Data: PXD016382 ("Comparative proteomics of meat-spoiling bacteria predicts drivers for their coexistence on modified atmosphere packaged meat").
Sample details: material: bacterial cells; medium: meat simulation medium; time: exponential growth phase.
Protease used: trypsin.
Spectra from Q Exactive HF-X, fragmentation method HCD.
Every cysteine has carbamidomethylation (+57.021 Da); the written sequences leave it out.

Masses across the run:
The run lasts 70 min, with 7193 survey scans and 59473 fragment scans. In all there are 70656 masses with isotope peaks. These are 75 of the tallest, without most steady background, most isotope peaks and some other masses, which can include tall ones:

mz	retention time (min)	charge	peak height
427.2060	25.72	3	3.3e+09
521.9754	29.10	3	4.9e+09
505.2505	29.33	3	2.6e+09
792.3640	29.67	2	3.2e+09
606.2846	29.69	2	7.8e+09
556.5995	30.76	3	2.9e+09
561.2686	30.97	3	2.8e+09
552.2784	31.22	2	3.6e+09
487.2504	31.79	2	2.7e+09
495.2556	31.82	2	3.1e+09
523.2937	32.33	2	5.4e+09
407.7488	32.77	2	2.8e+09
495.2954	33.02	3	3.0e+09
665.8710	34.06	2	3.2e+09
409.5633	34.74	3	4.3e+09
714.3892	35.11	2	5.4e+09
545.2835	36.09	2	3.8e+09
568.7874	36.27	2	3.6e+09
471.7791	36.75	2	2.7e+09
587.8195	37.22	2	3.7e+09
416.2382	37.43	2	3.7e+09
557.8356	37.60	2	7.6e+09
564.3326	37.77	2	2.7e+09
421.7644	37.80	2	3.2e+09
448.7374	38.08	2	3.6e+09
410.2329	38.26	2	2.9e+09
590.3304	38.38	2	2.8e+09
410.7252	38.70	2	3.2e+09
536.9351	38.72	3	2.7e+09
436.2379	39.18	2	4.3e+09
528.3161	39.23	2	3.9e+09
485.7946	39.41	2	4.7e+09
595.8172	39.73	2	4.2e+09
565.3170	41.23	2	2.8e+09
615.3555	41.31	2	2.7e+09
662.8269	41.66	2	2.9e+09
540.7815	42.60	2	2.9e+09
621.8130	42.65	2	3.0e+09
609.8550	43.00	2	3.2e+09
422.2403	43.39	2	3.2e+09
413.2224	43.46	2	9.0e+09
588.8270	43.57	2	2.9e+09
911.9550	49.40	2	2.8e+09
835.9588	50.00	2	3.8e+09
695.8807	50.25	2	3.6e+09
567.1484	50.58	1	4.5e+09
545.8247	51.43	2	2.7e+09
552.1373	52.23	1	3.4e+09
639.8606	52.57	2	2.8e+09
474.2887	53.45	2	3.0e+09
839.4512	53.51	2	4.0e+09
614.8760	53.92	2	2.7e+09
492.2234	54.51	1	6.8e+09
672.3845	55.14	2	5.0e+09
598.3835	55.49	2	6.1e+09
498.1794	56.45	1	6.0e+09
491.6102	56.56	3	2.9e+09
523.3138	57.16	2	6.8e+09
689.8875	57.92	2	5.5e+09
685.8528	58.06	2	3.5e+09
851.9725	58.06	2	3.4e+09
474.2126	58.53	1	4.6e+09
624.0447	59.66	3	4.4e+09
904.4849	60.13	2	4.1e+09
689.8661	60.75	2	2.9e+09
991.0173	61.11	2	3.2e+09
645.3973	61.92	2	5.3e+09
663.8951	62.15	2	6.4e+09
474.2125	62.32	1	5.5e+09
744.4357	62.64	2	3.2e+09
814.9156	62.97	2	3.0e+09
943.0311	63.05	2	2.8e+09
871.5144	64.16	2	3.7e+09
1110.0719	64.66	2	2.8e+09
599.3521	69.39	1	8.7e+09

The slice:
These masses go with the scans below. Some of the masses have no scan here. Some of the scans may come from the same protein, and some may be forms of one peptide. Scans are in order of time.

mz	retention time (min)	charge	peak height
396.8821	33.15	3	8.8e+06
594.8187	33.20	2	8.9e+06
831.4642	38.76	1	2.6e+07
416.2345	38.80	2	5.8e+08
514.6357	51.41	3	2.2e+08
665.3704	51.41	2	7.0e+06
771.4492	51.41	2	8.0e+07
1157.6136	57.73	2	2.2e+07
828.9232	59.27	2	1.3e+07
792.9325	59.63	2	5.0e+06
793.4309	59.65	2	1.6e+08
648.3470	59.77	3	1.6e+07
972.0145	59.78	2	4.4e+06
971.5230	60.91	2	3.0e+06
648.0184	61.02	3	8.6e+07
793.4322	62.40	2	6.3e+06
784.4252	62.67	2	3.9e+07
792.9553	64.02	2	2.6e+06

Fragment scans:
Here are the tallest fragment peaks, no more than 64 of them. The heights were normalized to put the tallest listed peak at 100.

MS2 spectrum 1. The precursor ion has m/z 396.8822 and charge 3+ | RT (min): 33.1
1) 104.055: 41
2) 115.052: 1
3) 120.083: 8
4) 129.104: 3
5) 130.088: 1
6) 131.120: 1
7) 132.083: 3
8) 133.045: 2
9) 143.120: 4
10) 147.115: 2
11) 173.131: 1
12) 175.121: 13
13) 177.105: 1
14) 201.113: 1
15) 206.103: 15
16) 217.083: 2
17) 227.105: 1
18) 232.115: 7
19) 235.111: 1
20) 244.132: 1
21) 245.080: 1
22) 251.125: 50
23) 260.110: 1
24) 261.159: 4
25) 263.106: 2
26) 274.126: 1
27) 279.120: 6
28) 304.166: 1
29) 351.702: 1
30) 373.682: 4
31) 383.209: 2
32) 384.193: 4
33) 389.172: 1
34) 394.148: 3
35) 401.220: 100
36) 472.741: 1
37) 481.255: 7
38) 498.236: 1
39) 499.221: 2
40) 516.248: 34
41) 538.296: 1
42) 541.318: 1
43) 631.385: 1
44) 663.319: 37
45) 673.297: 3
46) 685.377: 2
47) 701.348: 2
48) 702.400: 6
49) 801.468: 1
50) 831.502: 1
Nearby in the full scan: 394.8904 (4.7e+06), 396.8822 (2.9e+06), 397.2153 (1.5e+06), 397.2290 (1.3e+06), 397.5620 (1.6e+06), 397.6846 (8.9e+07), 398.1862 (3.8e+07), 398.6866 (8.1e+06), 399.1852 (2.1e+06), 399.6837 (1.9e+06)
Sequence: GGLCVGIRDNK
Est. probability: 90%
Lower-ranked matches: none
Source protein: ATP-dependent 6-phosphofructokinase (pfkA, A0A2R8A0G9)
Peak annotations: b2 = 115.052, y1-H2O = 129.104, y1-NH3 = 130.088, imm C(cam) = 133.045, y1 = 147.115, y2-NH3 = 244.132, y2 = 261.159, y6^2 = 351.702, y8-NH3^2 = 472.741, y8^2 = 481.255, y6-NH3 = 685.377, y6 = 702.400, y7 = 801.468

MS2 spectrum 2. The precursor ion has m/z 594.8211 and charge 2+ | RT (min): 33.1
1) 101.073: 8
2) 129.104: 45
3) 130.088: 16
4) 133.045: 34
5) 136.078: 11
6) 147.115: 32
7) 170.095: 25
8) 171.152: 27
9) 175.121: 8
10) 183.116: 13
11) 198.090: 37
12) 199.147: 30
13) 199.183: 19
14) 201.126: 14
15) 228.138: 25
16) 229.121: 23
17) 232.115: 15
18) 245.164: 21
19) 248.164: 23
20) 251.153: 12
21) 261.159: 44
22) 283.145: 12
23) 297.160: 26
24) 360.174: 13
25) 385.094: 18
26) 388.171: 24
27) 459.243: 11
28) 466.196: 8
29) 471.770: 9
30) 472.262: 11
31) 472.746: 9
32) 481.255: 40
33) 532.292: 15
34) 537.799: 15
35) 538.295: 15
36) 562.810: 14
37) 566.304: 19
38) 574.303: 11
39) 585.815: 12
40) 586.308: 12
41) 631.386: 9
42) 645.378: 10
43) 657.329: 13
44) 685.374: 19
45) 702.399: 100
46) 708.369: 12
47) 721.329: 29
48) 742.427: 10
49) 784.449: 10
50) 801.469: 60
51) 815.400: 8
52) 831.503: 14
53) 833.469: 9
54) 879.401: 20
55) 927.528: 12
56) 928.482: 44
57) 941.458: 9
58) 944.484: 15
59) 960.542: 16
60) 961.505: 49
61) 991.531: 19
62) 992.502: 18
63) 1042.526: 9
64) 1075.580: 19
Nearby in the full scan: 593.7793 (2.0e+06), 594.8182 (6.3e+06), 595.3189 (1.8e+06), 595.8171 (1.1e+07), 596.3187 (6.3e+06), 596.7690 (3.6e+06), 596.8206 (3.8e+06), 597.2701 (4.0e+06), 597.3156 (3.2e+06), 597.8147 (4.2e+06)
Same neutral mass as scan 1, at another charge and at about the same time. The peaks in common include that scan's y1, y2, y6, y7 and y8^2.
Sequence: GGLCVGIRDNK
Est. probability: 99%
Lower-ranked matches: none
Source protein: ATP-dependent 6-phosphofructokinase (pfkA, A0A2R8A0G9)
Peak annotations: y1-H2O = 129.104, y1-NH3 = 130.088, imm C(cam) = 133.045, y1 = 147.115, b3 = 228.138, y2 = 261.159, a4 = 360.174, b4 = 388.171, y8-NH3^2 = 472.746, y8^2 = 481.255, y4 = 532.292, y9^2 = 537.799, y9^2 13C = 538.295, y10^2 = 566.304, precursor-H2O^2 = 585.815, precursor-NH3^2 = 586.308, y5 = 645.378, y6-NH3 = 685.374, y6 = 702.399, y7-NH3 = 784.449, y7 = 801.469, b9 = 928.482, y8-NH3 = 944.484, y8 = 961.505, b10 = 1042.526

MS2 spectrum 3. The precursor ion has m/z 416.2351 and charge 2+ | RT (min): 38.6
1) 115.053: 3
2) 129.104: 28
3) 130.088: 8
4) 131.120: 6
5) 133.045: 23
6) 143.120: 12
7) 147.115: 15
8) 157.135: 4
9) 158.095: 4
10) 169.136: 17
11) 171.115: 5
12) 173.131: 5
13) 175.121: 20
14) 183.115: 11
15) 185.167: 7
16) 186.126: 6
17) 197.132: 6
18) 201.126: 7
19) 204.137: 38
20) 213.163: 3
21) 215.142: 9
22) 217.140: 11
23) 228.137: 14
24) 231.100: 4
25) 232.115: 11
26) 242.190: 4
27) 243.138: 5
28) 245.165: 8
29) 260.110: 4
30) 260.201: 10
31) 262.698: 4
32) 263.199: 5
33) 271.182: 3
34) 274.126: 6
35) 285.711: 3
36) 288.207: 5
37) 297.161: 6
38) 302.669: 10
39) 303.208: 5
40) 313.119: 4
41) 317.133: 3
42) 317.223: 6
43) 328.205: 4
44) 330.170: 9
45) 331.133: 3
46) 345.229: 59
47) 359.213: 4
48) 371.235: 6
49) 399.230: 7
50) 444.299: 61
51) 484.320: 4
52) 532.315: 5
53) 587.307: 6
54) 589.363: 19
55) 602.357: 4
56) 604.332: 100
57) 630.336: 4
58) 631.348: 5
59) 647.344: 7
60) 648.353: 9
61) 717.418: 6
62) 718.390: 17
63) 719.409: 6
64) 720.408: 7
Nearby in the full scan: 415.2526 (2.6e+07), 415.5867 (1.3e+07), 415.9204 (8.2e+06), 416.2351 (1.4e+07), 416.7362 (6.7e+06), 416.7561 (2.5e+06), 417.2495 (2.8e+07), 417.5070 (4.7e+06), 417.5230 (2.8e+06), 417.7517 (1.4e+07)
Compared with scan 1, the neutral mass is about 357.17 Da lighter. The peaks in common include scan 1's b2. Shifted by that mass, divided by the ion's charge: scan 1's y6 to 345.229 (y3 here), y7 to 444.299 (y4 here), y8^2 to 302.669 (y5^2 here).
Sequence: GGLCVGIR
Est. probability: 99%
Lower-ranked matches: none
Source protein: ATP-dependent 6-phosphofructokinase (pfkA, A0A2R8A0G9)
Peak annotations: b2 = 115.053, imm C(cam) = 133.045, GL-CO internal = 143.120, y1-NH3 = 158.095, GL internal = 171.115, y1 = 175.121, b3 = 228.137, CV-CO internal = 232.115, CV internal = 260.110, y2-NH3 = 271.182, LC internal = 274.126, y2 = 288.207, y5^2 = 302.669, CVG internal = 317.133, y3-NH3 = 328.205, y3 = 345.229, y6^2 = 359.213, y4 = 444.299, y5-NH3 = 587.307, y5 = 604.332, y6 = 717.418

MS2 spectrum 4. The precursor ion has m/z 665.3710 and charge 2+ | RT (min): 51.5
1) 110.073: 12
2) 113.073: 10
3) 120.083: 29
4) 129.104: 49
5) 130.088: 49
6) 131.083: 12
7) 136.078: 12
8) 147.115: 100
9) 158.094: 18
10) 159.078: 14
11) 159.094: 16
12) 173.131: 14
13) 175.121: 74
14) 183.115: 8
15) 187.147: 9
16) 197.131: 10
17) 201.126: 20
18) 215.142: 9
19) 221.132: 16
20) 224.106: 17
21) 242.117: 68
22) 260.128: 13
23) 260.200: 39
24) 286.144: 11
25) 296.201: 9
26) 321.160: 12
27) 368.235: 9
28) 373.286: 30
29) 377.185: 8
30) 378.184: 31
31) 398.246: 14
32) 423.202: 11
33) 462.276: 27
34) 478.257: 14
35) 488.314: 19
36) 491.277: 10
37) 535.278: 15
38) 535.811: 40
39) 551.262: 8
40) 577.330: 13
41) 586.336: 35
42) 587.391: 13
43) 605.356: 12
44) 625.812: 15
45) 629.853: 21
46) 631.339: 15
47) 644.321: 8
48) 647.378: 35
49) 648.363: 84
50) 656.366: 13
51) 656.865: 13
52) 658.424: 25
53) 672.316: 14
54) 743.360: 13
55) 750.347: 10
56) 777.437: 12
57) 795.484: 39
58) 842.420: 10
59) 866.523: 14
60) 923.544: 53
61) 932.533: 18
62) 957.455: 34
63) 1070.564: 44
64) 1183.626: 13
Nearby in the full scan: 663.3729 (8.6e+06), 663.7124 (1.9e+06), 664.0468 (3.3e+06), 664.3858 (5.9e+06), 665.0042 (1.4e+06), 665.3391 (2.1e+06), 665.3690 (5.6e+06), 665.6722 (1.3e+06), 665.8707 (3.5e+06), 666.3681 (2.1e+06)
Sequence: ASTFGAHAVDLLK
Est. probability: 99%
Lower-ranked matches: none
Source protein: ATP-dependent 6-phosphofructokinase (pfkA, A0A2R8A0G9)
Peak annotations: imm H = 110.073, imm F = 120.083, y1-H2O = 129.104, y1-NH3 = 130.088, a2 = 131.083, y1 = 147.115, b2 = 159.078, b3-H2O = 242.117, b3 = 260.128, y2 = 260.200, AVD internal = 286.144, y3 = 373.286, TFGA internal = 377.185, y7^2 = 398.246, HAVD internal = 423.202, y9^2 = 462.276, y4 = 488.314, y10^2 = 535.811, y11-H2O^2 = 577.330, y11^2 = 586.336, y5 = 587.391, y12^2 = 629.853, a7 = 644.321, precursor-H2O^2 = 656.366, precursor-NH3^2 = 656.865, y6 = 658.424, b7 = 672.316, b8 = 743.360, y7 = 795.484, b9 = 842.420, y8 = 866.523, y9 = 923.544, b10 = 957.455, b12 = 1183.626

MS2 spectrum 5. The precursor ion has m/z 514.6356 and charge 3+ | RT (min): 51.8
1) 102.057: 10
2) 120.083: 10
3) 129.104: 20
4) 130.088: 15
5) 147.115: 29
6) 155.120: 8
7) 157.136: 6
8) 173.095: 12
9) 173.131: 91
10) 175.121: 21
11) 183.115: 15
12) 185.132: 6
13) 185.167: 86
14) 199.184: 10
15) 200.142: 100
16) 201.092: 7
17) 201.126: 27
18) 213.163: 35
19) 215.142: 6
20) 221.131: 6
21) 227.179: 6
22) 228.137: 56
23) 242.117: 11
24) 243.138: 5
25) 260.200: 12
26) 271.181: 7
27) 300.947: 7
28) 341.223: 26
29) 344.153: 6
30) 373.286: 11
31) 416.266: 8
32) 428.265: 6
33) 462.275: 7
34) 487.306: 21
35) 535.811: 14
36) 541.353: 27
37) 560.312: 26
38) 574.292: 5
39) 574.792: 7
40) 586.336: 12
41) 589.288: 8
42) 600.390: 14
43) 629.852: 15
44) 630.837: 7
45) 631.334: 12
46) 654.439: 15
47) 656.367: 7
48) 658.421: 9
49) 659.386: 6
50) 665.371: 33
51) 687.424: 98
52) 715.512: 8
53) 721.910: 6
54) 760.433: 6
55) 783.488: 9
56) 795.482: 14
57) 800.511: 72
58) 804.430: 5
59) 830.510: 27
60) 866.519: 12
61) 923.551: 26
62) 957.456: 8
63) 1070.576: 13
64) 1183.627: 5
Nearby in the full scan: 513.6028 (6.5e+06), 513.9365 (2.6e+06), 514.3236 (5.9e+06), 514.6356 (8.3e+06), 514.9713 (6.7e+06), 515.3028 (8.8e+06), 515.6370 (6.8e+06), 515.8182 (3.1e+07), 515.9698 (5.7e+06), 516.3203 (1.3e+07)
Against scan 4, the neutral mass is about 212.16 Da heavier. The two peak together, so the shorter may have broken off the longer in the ion source. Recurring here: scan 4's y6, y7, y8, y9, y9^2, y10^2, y11^2 and y12^2.
Sequence: VLASTFGAHAVDLLK
Est. probability: 99%
Lower-ranked matches: none
Source protein: ATP-dependent 6-phosphofructokinase (pfkA, A0A2R8A0G9)
Peak annotations: imm F = 120.083, y1-H2O = 129.104, y1-NH3 = 130.088, y1 = 147.115, a2 = 185.167, b2 = 213.163, y2 = 260.200, y3 = 373.286, y9^2 = 462.275, y10^2 = 535.811, y11^2 = 586.336, y12^2 = 629.852, y13-H2O^2 = 656.367, y6 = 658.421, y13^2 = 665.371, y14^2 = 721.910, y7 = 795.482, y8 = 866.519, y9 = 923.551
Probable co-eluting peptide: NLISLAIQR/2 at m/z 514.32, with y1 = 175.121, b2 = 228.137, b3 = 341.223, y3 = 416.266, y4 = 487.306, y5 = 600.390, y6 = 687.424, y7 = 800.511

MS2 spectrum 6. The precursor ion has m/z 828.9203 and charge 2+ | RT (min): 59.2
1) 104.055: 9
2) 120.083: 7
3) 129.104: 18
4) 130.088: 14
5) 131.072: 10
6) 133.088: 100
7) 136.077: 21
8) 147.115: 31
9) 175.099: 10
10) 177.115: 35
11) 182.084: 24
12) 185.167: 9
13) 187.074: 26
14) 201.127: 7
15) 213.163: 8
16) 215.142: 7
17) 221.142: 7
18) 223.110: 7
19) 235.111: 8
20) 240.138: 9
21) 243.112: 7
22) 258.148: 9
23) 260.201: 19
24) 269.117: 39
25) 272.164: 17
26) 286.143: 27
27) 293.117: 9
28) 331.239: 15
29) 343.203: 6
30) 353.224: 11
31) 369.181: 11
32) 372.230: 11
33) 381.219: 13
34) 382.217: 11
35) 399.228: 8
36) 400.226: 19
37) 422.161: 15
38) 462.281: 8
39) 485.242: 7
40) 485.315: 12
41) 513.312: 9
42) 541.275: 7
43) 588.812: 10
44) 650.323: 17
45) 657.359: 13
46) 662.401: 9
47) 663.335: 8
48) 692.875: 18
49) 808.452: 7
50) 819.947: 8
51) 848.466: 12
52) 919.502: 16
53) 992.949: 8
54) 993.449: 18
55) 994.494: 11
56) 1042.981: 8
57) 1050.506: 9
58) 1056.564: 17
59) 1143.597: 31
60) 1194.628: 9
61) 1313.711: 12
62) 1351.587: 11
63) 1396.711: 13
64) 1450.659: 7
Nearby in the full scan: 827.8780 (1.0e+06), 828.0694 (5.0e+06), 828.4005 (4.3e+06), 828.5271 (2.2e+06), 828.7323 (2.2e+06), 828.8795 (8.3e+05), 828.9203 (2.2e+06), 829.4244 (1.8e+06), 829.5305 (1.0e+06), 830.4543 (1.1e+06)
Sequence: ADLSLYQLNQEISY
Est. probability: 90%
Lower-ranked matches: none
Source protein: ATP-dependent 6-phosphofructokinase (pfkA, A0A2R8A0G9)
Peak annotations: imm Y = 136.077, y1 = 182.084, b2 = 187.074, y2 = 269.117, a3 = 272.164, b4-H2O = 369.181, b6 = 663.335, y8 = 994.494

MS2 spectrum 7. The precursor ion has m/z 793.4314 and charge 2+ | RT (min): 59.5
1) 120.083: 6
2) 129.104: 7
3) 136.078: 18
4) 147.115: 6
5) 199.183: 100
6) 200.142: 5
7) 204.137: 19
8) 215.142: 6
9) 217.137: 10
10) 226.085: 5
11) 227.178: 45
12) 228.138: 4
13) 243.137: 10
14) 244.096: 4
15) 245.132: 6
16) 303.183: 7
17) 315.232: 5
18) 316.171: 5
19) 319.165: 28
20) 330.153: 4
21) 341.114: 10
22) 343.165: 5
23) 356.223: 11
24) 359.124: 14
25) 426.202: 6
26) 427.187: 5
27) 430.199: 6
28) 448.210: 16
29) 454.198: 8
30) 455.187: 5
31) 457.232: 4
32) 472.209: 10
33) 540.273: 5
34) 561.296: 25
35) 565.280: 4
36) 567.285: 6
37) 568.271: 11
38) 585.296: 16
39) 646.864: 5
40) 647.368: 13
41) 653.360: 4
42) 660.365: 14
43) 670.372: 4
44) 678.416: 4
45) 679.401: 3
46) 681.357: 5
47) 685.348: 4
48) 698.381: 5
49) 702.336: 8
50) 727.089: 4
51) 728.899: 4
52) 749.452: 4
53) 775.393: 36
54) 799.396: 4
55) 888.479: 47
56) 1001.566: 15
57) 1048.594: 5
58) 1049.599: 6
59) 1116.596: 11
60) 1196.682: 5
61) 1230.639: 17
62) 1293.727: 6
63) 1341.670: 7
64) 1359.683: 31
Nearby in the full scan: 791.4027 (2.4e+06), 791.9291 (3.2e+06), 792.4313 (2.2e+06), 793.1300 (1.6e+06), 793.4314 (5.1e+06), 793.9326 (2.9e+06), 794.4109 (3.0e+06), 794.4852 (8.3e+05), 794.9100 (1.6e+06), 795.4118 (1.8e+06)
Sequence: LIENDIIDVLEN[+0.9840]GK
Est. probability: 99%
Lower-ranked matches: none
Source protein: ATP-dependent 6-phosphofructokinase (pfkA, A0A2R8A0G9)
Peak annotations: y1-H2O = 129.104, y1 = 147.115, a2 = 199.183, y2 = 204.137, IE-CO internal = 215.142, EN-H2O internal = 226.085, b2 = 227.178, IE internal = 243.137, EN internal = 244.096, y3 = 319.165, END-H2O internal = 341.114, NDI internal = 343.165, b3 = 356.223, END internal = 359.124, y4-H2O = 430.199, y4 = 448.210, DIID internal = 457.232, IEND internal = 472.209, y5 = 561.296, b5-H2O = 567.285, b5-NH3 = 568.271, b5 = 585.296, y6 = 660.365, b6-NH3 = 681.357, b6 = 698.381, y7 = 775.393, y8 = 888.479, y9 = 1001.566, y10 = 1116.596, y11 = 1230.639, y12-H2O = 1341.670, y12 = 1359.683

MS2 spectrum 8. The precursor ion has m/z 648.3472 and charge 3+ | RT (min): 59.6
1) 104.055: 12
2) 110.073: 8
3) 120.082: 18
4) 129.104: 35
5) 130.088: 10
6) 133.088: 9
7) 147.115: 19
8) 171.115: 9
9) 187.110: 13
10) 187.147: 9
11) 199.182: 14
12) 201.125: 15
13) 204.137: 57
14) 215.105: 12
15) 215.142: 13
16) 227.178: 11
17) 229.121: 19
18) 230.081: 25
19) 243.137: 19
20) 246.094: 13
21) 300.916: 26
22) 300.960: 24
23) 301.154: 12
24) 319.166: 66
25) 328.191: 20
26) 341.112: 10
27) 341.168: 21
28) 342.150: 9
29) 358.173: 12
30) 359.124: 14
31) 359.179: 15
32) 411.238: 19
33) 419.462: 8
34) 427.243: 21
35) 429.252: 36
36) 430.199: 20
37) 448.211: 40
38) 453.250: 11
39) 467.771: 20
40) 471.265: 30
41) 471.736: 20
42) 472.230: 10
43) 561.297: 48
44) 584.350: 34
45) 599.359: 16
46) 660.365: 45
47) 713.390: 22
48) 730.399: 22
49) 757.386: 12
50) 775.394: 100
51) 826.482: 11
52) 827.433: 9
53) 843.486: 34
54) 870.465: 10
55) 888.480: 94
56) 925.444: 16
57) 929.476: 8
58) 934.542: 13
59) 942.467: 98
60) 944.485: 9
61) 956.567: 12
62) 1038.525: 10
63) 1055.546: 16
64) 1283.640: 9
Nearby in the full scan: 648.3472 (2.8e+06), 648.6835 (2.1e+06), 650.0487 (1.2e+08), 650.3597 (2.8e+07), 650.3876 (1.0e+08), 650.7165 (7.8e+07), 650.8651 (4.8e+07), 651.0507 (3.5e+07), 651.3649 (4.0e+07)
Against scan 7, this peptide measures about 357.17 Da heavier. Shared peaks include scan 7's y1, y2, y3, y4, y5, y6, y7 and y8. Moved by the same mass: scan 7's b2 to 584.350 (b5 here), b3 to 713.390 (b6 here), b5 to 942.467 (b8 here), b6 to 1055.546 (b9 here).
Sequence: DNKLIENDIIDVLEN[+0.9840]GK
Est. probability: 99%
Lower-ranked matches: none
Source protein: ATP-dependent 6-phosphofructokinase (pfkA, A0A2R8A0G9)
Peak annotations: y1-H2O = 129.104, y1-NH3 = 130.088, y1 = 147.115, y2-NH3 = 187.110, LI-CO internal = 199.182, DI-CO internal = 201.125, y2 = 204.137, DV internal = 215.105, IE-CO internal = 215.142, LI internal = 227.178, DI internal = 229.121, b2 = 230.081, IE internal = 243.137, y3-H2O = 301.154, y3 = 319.166, IDV internal = 328.191, END-H2O internal = 341.112, b3 = 358.173, END internal = 359.124, y4-H2O = 430.199, y4 = 448.211, b4-H2O = 453.250, b4 = 471.265, b8^2 = 471.736, y5 = 561.297, b5 = 584.350, y6 = 660.365, b6 = 713.390, y7-H2O = 757.386, y7 = 775.394, b7 = 827.433, y8-H2O = 870.465, y8 = 888.480, b8-NH3 = 925.444, b8 = 942.467, b9-NH3 = 1038.525, b9 = 1055.546

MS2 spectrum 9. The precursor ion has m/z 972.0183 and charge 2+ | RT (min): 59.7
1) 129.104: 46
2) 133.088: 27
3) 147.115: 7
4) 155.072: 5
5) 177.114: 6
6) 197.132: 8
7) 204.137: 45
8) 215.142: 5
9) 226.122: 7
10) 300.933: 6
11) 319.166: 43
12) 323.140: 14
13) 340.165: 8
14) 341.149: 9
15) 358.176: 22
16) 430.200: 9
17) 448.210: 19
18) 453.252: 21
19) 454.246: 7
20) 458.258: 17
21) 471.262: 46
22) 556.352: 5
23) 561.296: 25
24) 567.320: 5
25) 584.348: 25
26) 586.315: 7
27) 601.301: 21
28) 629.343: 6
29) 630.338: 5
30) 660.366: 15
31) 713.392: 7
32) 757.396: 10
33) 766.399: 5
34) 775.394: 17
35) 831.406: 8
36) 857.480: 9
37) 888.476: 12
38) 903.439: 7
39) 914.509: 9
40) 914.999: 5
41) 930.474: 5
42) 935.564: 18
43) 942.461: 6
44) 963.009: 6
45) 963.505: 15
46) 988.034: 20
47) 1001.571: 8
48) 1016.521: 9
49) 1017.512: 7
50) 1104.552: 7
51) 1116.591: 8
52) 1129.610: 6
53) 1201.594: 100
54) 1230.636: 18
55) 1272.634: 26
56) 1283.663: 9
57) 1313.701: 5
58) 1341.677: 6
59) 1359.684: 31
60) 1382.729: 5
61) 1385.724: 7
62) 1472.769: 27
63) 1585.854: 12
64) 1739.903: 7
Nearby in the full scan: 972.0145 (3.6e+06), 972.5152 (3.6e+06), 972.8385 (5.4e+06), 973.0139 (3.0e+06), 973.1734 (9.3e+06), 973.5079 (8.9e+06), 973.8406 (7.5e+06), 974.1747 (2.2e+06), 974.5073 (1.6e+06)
Same neutral mass as scan 8, in a different charge state and at about the same time. Shared peaks include scan 8's y1, y2, y3, y4, y5, y6, y7 and y8.
Sequence: DNKLIENDIIDVLEN[+0.9840]GK
Est. probability: 99%
Lower-ranked matches: none
Source protein: ATP-dependent 6-phosphofructokinase (pfkA, A0A2R8A0G9)
Peak annotations: y1-H2O = 129.104, y1 = 147.115, y2 = 204.137, y3 = 319.166, b3-H2O = 340.165, b3-NH3 = 341.149, b3 = 358.176, y4-H2O = 430.200, y4 = 448.210, b4-H2O = 453.252, b4 = 471.262, a5 = 556.352, y5 = 561.296, b5-NH3 = 567.320, b5 = 584.348, y6 = 660.366, b6 = 713.392, y7 = 775.394, y15^2 = 857.480, y8 = 888.476, y16^2 = 914.509, b8 = 942.461, precursor-H2O^2 = 963.009, precursor-NH3^2 = 963.505, y9 = 1001.571, y10 = 1116.591, y11 = 1230.636, b11 = 1283.663, y12-H2O = 1341.677, y12 = 1359.684, b12 = 1382.729, y13 = 1472.769, y14 = 1585.854, b15 = 1739.903

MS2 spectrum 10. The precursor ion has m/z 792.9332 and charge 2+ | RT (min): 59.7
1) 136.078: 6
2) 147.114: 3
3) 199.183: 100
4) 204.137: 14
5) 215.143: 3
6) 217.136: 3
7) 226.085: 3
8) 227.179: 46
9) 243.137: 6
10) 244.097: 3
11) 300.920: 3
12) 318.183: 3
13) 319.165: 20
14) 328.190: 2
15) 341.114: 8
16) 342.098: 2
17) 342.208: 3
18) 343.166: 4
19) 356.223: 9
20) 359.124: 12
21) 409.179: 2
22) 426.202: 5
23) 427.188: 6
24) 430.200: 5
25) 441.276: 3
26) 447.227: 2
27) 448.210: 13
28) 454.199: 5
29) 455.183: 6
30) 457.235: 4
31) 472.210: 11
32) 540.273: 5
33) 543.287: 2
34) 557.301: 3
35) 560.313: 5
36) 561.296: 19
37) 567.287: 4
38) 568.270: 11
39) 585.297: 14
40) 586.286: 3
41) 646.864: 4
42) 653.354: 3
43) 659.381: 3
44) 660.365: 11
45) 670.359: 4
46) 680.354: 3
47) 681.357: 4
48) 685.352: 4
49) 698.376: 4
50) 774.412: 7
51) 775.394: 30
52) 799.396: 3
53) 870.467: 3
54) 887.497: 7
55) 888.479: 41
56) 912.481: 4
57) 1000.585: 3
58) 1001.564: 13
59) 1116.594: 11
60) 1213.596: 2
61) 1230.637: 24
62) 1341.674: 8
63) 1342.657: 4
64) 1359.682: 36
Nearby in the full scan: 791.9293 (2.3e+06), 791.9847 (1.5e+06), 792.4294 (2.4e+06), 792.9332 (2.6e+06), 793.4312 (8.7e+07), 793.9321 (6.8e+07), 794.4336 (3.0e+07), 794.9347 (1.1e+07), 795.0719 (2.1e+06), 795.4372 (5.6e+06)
Against scan 7, the neutral mass is about 1.00 Da lighter. Recurring here: scan 7's b2, b3, b5, b6, y1 and y2. Shifted by that mass: that scan's y5 to 560.313, y6 to 659.381, y7 to 774.412, y8 to 887.497, y9 to 1000.585.
Sequence: LIENDIIDVLENGK
Est. probability: 90%
Lower-ranked matches: none
Source protein: ATP-dependent 6-phosphofructokinase (pfkA, A0A2R8A0G9)
Peak annotations: y1 = 147.114, a2 = 199.183, y2 = 204.137, IE-CO internal = 215.143, EN-H2O internal = 226.085, b2 = 227.179, IE internal = 243.137, EN internal = 244.097, y3 = 318.183, IDV internal = 328.190, END-H2O internal = 341.114, DII internal = 342.208, NDI internal = 343.166, b3 = 356.223, END internal = 359.124, y4-NH3 = 430.200, IIDV internal = 441.276, y4 = 447.227, DIID internal = 457.235, IEND internal = 472.210, y5-NH3 = 543.287, a5 = 557.301, y5 = 560.313, b5-H2O = 567.287, b5-NH3 = 568.270, b5 = 585.297, y6 = 659.381, b6-NH3 = 681.357, b6 = 698.376, y7 = 774.412, y8-NH3 = 870.467, y8 = 887.497, y9 = 1000.585, y12-NH3 = 1341.674

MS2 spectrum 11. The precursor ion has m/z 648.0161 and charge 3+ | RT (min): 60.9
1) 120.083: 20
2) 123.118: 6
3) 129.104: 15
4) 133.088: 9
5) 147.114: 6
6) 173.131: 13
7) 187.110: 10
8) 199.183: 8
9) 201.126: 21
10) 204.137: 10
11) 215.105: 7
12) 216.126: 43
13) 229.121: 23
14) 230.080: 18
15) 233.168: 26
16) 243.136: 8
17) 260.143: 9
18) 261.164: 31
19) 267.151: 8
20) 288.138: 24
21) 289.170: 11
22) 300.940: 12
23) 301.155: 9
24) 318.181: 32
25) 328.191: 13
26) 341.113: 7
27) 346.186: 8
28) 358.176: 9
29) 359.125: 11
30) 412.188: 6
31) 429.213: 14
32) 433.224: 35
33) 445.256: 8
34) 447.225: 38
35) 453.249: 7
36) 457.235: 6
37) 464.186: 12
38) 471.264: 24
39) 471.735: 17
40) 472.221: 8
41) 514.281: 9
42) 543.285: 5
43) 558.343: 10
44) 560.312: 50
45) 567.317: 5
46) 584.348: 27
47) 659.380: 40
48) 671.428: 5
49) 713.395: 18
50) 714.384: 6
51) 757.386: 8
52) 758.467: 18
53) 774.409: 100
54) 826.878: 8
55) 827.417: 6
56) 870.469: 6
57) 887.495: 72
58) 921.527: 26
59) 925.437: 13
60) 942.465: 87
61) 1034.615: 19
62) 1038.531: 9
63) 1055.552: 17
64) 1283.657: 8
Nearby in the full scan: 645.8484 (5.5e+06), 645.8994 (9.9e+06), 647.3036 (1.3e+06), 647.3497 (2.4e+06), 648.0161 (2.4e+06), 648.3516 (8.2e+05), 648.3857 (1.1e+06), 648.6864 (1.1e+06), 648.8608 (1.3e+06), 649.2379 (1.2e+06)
Relative to scan 8, this peptide measures about 0.99 Da lighter. Recurring here: scan 8's b4, b5, b6, b8, b8^2, b9, y1 and y2. Shifted by that mass: that scan's y3 to 318.181, y4 to 447.225, y5 to 560.312, y6 to 659.380, y7 to 774.409.
Sequence: DNKLIENDIIDVLENGK
Est. probability: 99%
Lower-ranked matches: none
Source protein: ATP-dependent 6-phosphofructokinase (pfkA, A0A2R8A0G9)
Peak annotations: y1-H2O = 129.104, y1 = 147.114, y2-NH3 = 187.110, DI-CO internal = 201.126, y2 = 204.137, DV internal = 215.105, DI internal = 229.121, b2 = 230.080, IE internal = 243.136, y3-NH3 = 301.155, y3 = 318.181, IDV internal = 328.191, END-H2O internal = 341.113, b3 = 358.176, END internal = 359.125, y4-H2O = 429.213, y4 = 447.225, b4-H2O = 453.249, DIID internal = 457.235, b4 = 471.264, b8^2 = 471.735, y5-NH3 = 543.285, y5 = 560.312, b5-NH3 = 567.317, b5 = 584.348, y6 = 659.380, b6 = 713.395, y7-NH3 = 757.386, y7 = 774.409, y8-NH3 = 870.469, y8 = 887.495, b8-NH3 = 925.437, b8 = 942.465, b9-NH3 = 1038.531, b9 = 1055.552, b11 = 1283.657

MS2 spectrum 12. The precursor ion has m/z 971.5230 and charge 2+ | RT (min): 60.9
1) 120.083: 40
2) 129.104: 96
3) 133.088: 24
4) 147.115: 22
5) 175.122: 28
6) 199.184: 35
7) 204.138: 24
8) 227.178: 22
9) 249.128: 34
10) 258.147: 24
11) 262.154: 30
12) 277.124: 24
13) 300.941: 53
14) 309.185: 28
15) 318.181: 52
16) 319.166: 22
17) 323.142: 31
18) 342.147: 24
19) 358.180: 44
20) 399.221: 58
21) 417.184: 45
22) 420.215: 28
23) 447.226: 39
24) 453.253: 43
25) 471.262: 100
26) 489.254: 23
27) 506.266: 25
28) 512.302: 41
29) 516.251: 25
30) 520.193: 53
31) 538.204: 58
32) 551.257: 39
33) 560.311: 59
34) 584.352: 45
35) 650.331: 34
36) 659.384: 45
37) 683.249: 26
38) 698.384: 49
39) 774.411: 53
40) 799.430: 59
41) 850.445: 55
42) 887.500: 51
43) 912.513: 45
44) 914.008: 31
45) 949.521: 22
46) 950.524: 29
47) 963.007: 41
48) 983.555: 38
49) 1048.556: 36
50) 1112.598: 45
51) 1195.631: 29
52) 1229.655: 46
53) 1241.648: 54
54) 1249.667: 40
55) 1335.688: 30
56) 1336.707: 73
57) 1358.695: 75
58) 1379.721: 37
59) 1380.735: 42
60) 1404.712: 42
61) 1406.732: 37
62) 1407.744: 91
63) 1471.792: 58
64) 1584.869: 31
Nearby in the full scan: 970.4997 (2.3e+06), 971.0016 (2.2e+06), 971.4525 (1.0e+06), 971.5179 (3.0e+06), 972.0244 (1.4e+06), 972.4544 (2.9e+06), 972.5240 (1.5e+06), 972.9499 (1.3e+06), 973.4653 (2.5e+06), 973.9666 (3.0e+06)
Same neutral mass as scan 11, in a different charge state and at about the same time. Recurring here: scan 11's y1, y2, y3, y4, y5, y6, y7 and y8.
Sequence: DNKLIENDIIDVLENGK
Est. probability: 99%
Lower-ranked matches: none
Source protein: ATP-dependent 6-phosphofructokinase (pfkA, A0A2R8A0G9)
Peak annotations: y1-H2O = 129.104, y1 = 147.115, y2 = 204.138, y3 = 318.181, b3 = 358.180, y4 = 447.226, b4-H2O = 453.253, b4 = 471.262, y5 = 560.311, b5 = 584.352, y6 = 659.384, y7 = 774.411, y8 = 887.500, y16^2 = 914.008, precursor-NH3^2 = 963.007, y9-NH3 = 983.555, y11 = 1229.655, y12 = 1358.695, y13 = 1471.792, y14 = 1584.869
Probable co-eluting peptide: EFTGVASGELVSIVMTGDK/2 at m/z 970.50, with b2 = 277.124, y3 = 319.166, y4 = 420.215, y5 = 551.257, y6 = 650.331, y8 = 850.445, y9 = 949.521, y14 = 1406.732

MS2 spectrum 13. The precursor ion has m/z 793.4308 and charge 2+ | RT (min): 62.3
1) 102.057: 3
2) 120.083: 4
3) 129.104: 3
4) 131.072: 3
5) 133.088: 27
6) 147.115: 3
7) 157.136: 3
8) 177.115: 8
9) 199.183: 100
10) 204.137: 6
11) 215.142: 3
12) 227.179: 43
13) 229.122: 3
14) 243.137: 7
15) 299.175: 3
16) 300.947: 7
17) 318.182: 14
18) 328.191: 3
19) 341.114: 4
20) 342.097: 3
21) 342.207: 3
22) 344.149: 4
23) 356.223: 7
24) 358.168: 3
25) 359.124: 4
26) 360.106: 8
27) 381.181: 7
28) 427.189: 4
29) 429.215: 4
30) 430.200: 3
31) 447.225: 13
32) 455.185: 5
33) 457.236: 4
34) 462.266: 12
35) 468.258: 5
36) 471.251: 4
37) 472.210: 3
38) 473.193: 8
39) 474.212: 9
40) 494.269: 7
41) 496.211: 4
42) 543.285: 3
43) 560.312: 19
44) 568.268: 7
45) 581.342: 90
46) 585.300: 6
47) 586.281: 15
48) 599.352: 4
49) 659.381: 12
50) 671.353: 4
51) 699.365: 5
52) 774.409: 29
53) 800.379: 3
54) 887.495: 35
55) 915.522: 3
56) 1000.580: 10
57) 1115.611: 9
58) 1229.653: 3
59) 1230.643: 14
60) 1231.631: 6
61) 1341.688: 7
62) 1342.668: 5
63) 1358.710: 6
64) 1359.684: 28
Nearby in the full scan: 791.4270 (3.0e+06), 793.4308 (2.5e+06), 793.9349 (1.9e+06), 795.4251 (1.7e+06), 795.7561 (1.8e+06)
Same precursor as scan 7, but 3 min later. A modification may sit on another residue here, which would move the fragments between the two sites. Recurring here: scan 7's b2, b3, y1, y2, y11 and y12.
Sequence: LIEN[+0.9840]DIIDVLENGK
Est. probability: 99%
Lower-ranked matches: none
Source protein: ATP-dependent 6-phosphofructokinase (pfkA, A0A2R8A0G9)
Peak annotations: imm E = 102.057, y1-H2O = 129.104, y1 = 147.115, a2 = 199.183, y2 = 204.137, IE-CO internal = 215.142, b2 = 227.179, DI internal = 229.122, IE internal = 243.137, y3 = 318.182, IDV internal = 328.191, EN[+0.9840]D-H2O internal = 342.097, DII internal = 342.207, N[+0.9840]DI internal = 344.149, b3 = 356.223, IEN[+0.9840] internal = 358.168, EN[+0.9840]D internal = 360.106, y4-H2O = 429.215, y4-NH3 = 430.200, y4 = 447.225, N[+0.9840]DII internal = 457.236, b4 = 471.251, IEN[+0.9840]D internal = 473.193, y5-NH3 = 543.285, y5 = 560.312, b5-H2O = 568.268, b5 = 586.281, y6 = 659.381, b6 = 699.365, y7 = 774.409, y8 = 887.495, y9 = 1000.580, y10 = 1115.611, y11 = 1230.643, y12 = 1359.684

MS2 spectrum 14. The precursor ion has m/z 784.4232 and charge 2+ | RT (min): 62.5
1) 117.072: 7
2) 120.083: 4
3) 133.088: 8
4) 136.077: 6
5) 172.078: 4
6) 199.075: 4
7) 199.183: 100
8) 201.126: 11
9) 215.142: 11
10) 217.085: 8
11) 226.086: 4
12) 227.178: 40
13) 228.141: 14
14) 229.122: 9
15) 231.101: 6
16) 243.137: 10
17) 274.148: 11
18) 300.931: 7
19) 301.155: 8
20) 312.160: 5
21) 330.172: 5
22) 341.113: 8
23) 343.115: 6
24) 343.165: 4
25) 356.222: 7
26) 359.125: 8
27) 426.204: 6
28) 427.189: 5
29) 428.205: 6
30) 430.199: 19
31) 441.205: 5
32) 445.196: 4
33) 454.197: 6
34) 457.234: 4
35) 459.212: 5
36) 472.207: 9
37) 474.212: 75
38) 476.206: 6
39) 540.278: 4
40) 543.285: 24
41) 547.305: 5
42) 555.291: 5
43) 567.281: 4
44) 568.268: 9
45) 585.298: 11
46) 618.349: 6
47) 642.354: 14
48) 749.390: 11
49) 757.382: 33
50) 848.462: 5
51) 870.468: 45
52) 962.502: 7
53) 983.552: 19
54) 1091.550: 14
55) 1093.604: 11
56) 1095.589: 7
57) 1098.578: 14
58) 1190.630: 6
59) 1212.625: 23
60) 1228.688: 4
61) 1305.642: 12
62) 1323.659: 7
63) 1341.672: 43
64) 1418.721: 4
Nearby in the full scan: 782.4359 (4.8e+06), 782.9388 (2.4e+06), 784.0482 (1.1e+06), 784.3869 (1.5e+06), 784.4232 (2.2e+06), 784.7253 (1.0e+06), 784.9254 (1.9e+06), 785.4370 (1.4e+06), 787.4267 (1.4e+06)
Compared with scan 10, the neutral mass is about 17.02 Da lighter. Recurring here: that scan's b2, b3 and b5. Shifted by that mass: scan 10's y3 to 301.155, y4 to 430.199, y5 to 543.285, y6 to 642.354, y7 to 757.382.
Sequence: LIENDIIDVLEN[-17.0265]GK
Est. probability: 75%
Lower-ranked matches: none
Source protein: ATP-dependent 6-phosphofructokinase (pfkA, A0A2R8A0G9), if the peptide is right
Peak annotations: a2 = 199.183, DI-CO internal = 201.126, IE-CO internal = 215.142, b2 = 227.178, DI internal = 229.122, IE internal = 243.137, y3 = 301.155, END-H2O internal = 341.113, NDI internal = 343.165, b3 = 356.222, END internal = 359.125, y4 = 430.199, DIID internal = 457.234, IEND internal = 472.207, y5 = 543.285, b5-H2O = 567.281, b5-NH3 = 568.268, b5 = 585.298, y6 = 642.354, y7 = 757.382, y8 = 870.468, y9 = 983.552, y10 = 1098.578, y11 = 1212.625, y12-H2O = 1323.659, y12 = 1341.672

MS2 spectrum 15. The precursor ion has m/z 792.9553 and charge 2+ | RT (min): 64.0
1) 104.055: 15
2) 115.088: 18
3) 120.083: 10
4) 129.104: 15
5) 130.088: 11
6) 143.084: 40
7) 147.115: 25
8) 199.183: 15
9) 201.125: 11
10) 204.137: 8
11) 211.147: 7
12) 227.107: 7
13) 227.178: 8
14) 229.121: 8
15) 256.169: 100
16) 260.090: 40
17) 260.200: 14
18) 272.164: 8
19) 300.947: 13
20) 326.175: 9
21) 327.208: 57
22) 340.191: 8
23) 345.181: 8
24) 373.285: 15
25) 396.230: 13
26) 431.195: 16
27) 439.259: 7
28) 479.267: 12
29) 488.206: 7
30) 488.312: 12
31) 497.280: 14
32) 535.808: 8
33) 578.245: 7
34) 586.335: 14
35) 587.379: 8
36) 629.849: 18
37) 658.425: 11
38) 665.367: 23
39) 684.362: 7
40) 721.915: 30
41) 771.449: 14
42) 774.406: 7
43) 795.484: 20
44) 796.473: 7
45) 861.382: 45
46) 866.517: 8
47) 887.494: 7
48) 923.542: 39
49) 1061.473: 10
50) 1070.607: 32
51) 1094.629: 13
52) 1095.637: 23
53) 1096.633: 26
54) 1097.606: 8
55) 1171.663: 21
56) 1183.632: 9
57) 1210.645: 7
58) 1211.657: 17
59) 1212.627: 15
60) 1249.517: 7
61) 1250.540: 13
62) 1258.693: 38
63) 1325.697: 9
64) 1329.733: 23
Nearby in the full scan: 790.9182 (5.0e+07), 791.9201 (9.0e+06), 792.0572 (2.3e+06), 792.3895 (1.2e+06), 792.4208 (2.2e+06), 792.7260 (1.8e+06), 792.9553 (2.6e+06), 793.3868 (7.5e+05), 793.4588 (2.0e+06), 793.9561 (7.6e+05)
Compared with scan 5, this peptide measures about 43.01 Da heavier. Shared peaks include that scan's y7, y8, y9, y10^2, y11^2, y12^2, y13^2 and y14^2. Moved by the same mass: that scan's b2 to 256.169.
Sequence: [+43.0058]-VLASTFGAHAVDLLK
Est. probability: 90%
Lower-ranked matches: none
Source protein: ATP-dependent 6-phosphofructokinase (pfkA, A0A2R8A0G9)
Peak annotations: a1 = 115.088, imm F = 120.083, y1-H2O = 129.104, y1-NH3 = 130.088, b1 = 143.084, y1 = 147.115, LL-CO internal = 199.183, DL-CO internal = 201.125, LL internal = 227.178, DL internal = 229.121, b2 = 256.169, y2 = 260.200, LAS internal = 272.164, b3 = 327.208, y3 = 373.285, b4-H2O = 396.230, y4 = 488.312, b5-H2O = 497.280, y10^2 = 535.808, y11^2 = 586.335, y5 = 587.379, y12^2 = 629.849, y6 = 658.425, y13^2 = 665.367, y14^2 = 721.915, y7 = 795.484, y8 = 866.517, y9 = 923.542, y10 = 1070.607, y11 = 1171.663, b12 = 1212.627, y12 = 1258.693, b13 = 1325.697, y13 = 1329.733

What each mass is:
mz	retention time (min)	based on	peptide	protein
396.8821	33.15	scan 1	GGLCVGIRDNK	pfkA
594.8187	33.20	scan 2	GGLCVGIRDNK	pfkA
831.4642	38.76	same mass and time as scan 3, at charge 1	GGLCVGIR	pfkA
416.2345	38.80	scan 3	GGLCVGIR	pfkA
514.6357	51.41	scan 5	VLASTFGAHAVDLLK	pfkA
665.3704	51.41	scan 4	ASTFGAHAVDLLK	pfkA
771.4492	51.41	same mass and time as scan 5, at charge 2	VLASTFGAHAVDLLK	pfkA
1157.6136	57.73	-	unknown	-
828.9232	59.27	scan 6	ADLSLYQLNQEISY	pfkA
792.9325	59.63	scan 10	LIENDIIDVLENGK	pfkA
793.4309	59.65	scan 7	LIENDIIDVLEN[+0.9840]GK	pfkA
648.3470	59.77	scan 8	DNKLIENDIIDVLEN[+0.9840]GK	pfkA
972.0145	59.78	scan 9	DNKLIENDIIDVLEN[+0.9840]GK	pfkA
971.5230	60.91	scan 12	DNKLIENDIIDVLENGK	pfkA
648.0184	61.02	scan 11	DNKLIENDIIDVLENGK	pfkA
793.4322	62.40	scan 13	LIEN[+0.9840]DIIDVLENGK	pfkA
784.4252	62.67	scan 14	LIENDIIDVLEN[-17.0265]GK (uncertain)	pfkA, if the peptide is right
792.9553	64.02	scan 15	[+43.0058]-VLASTFGAHAVDLLK	pfkA

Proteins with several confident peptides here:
- Scans 1, 2, 3, 4, 5, 6, 7, 8, 9, 10, 11, 12, 13 and 15: 7 peptides of ATP-dependent 6-phosphofructokinase (pfkA, A0A2R8A0G9). These scans cover residues 262-276, 280-304 and 307-320 of its 320 residues. Scan 14 may belong here too.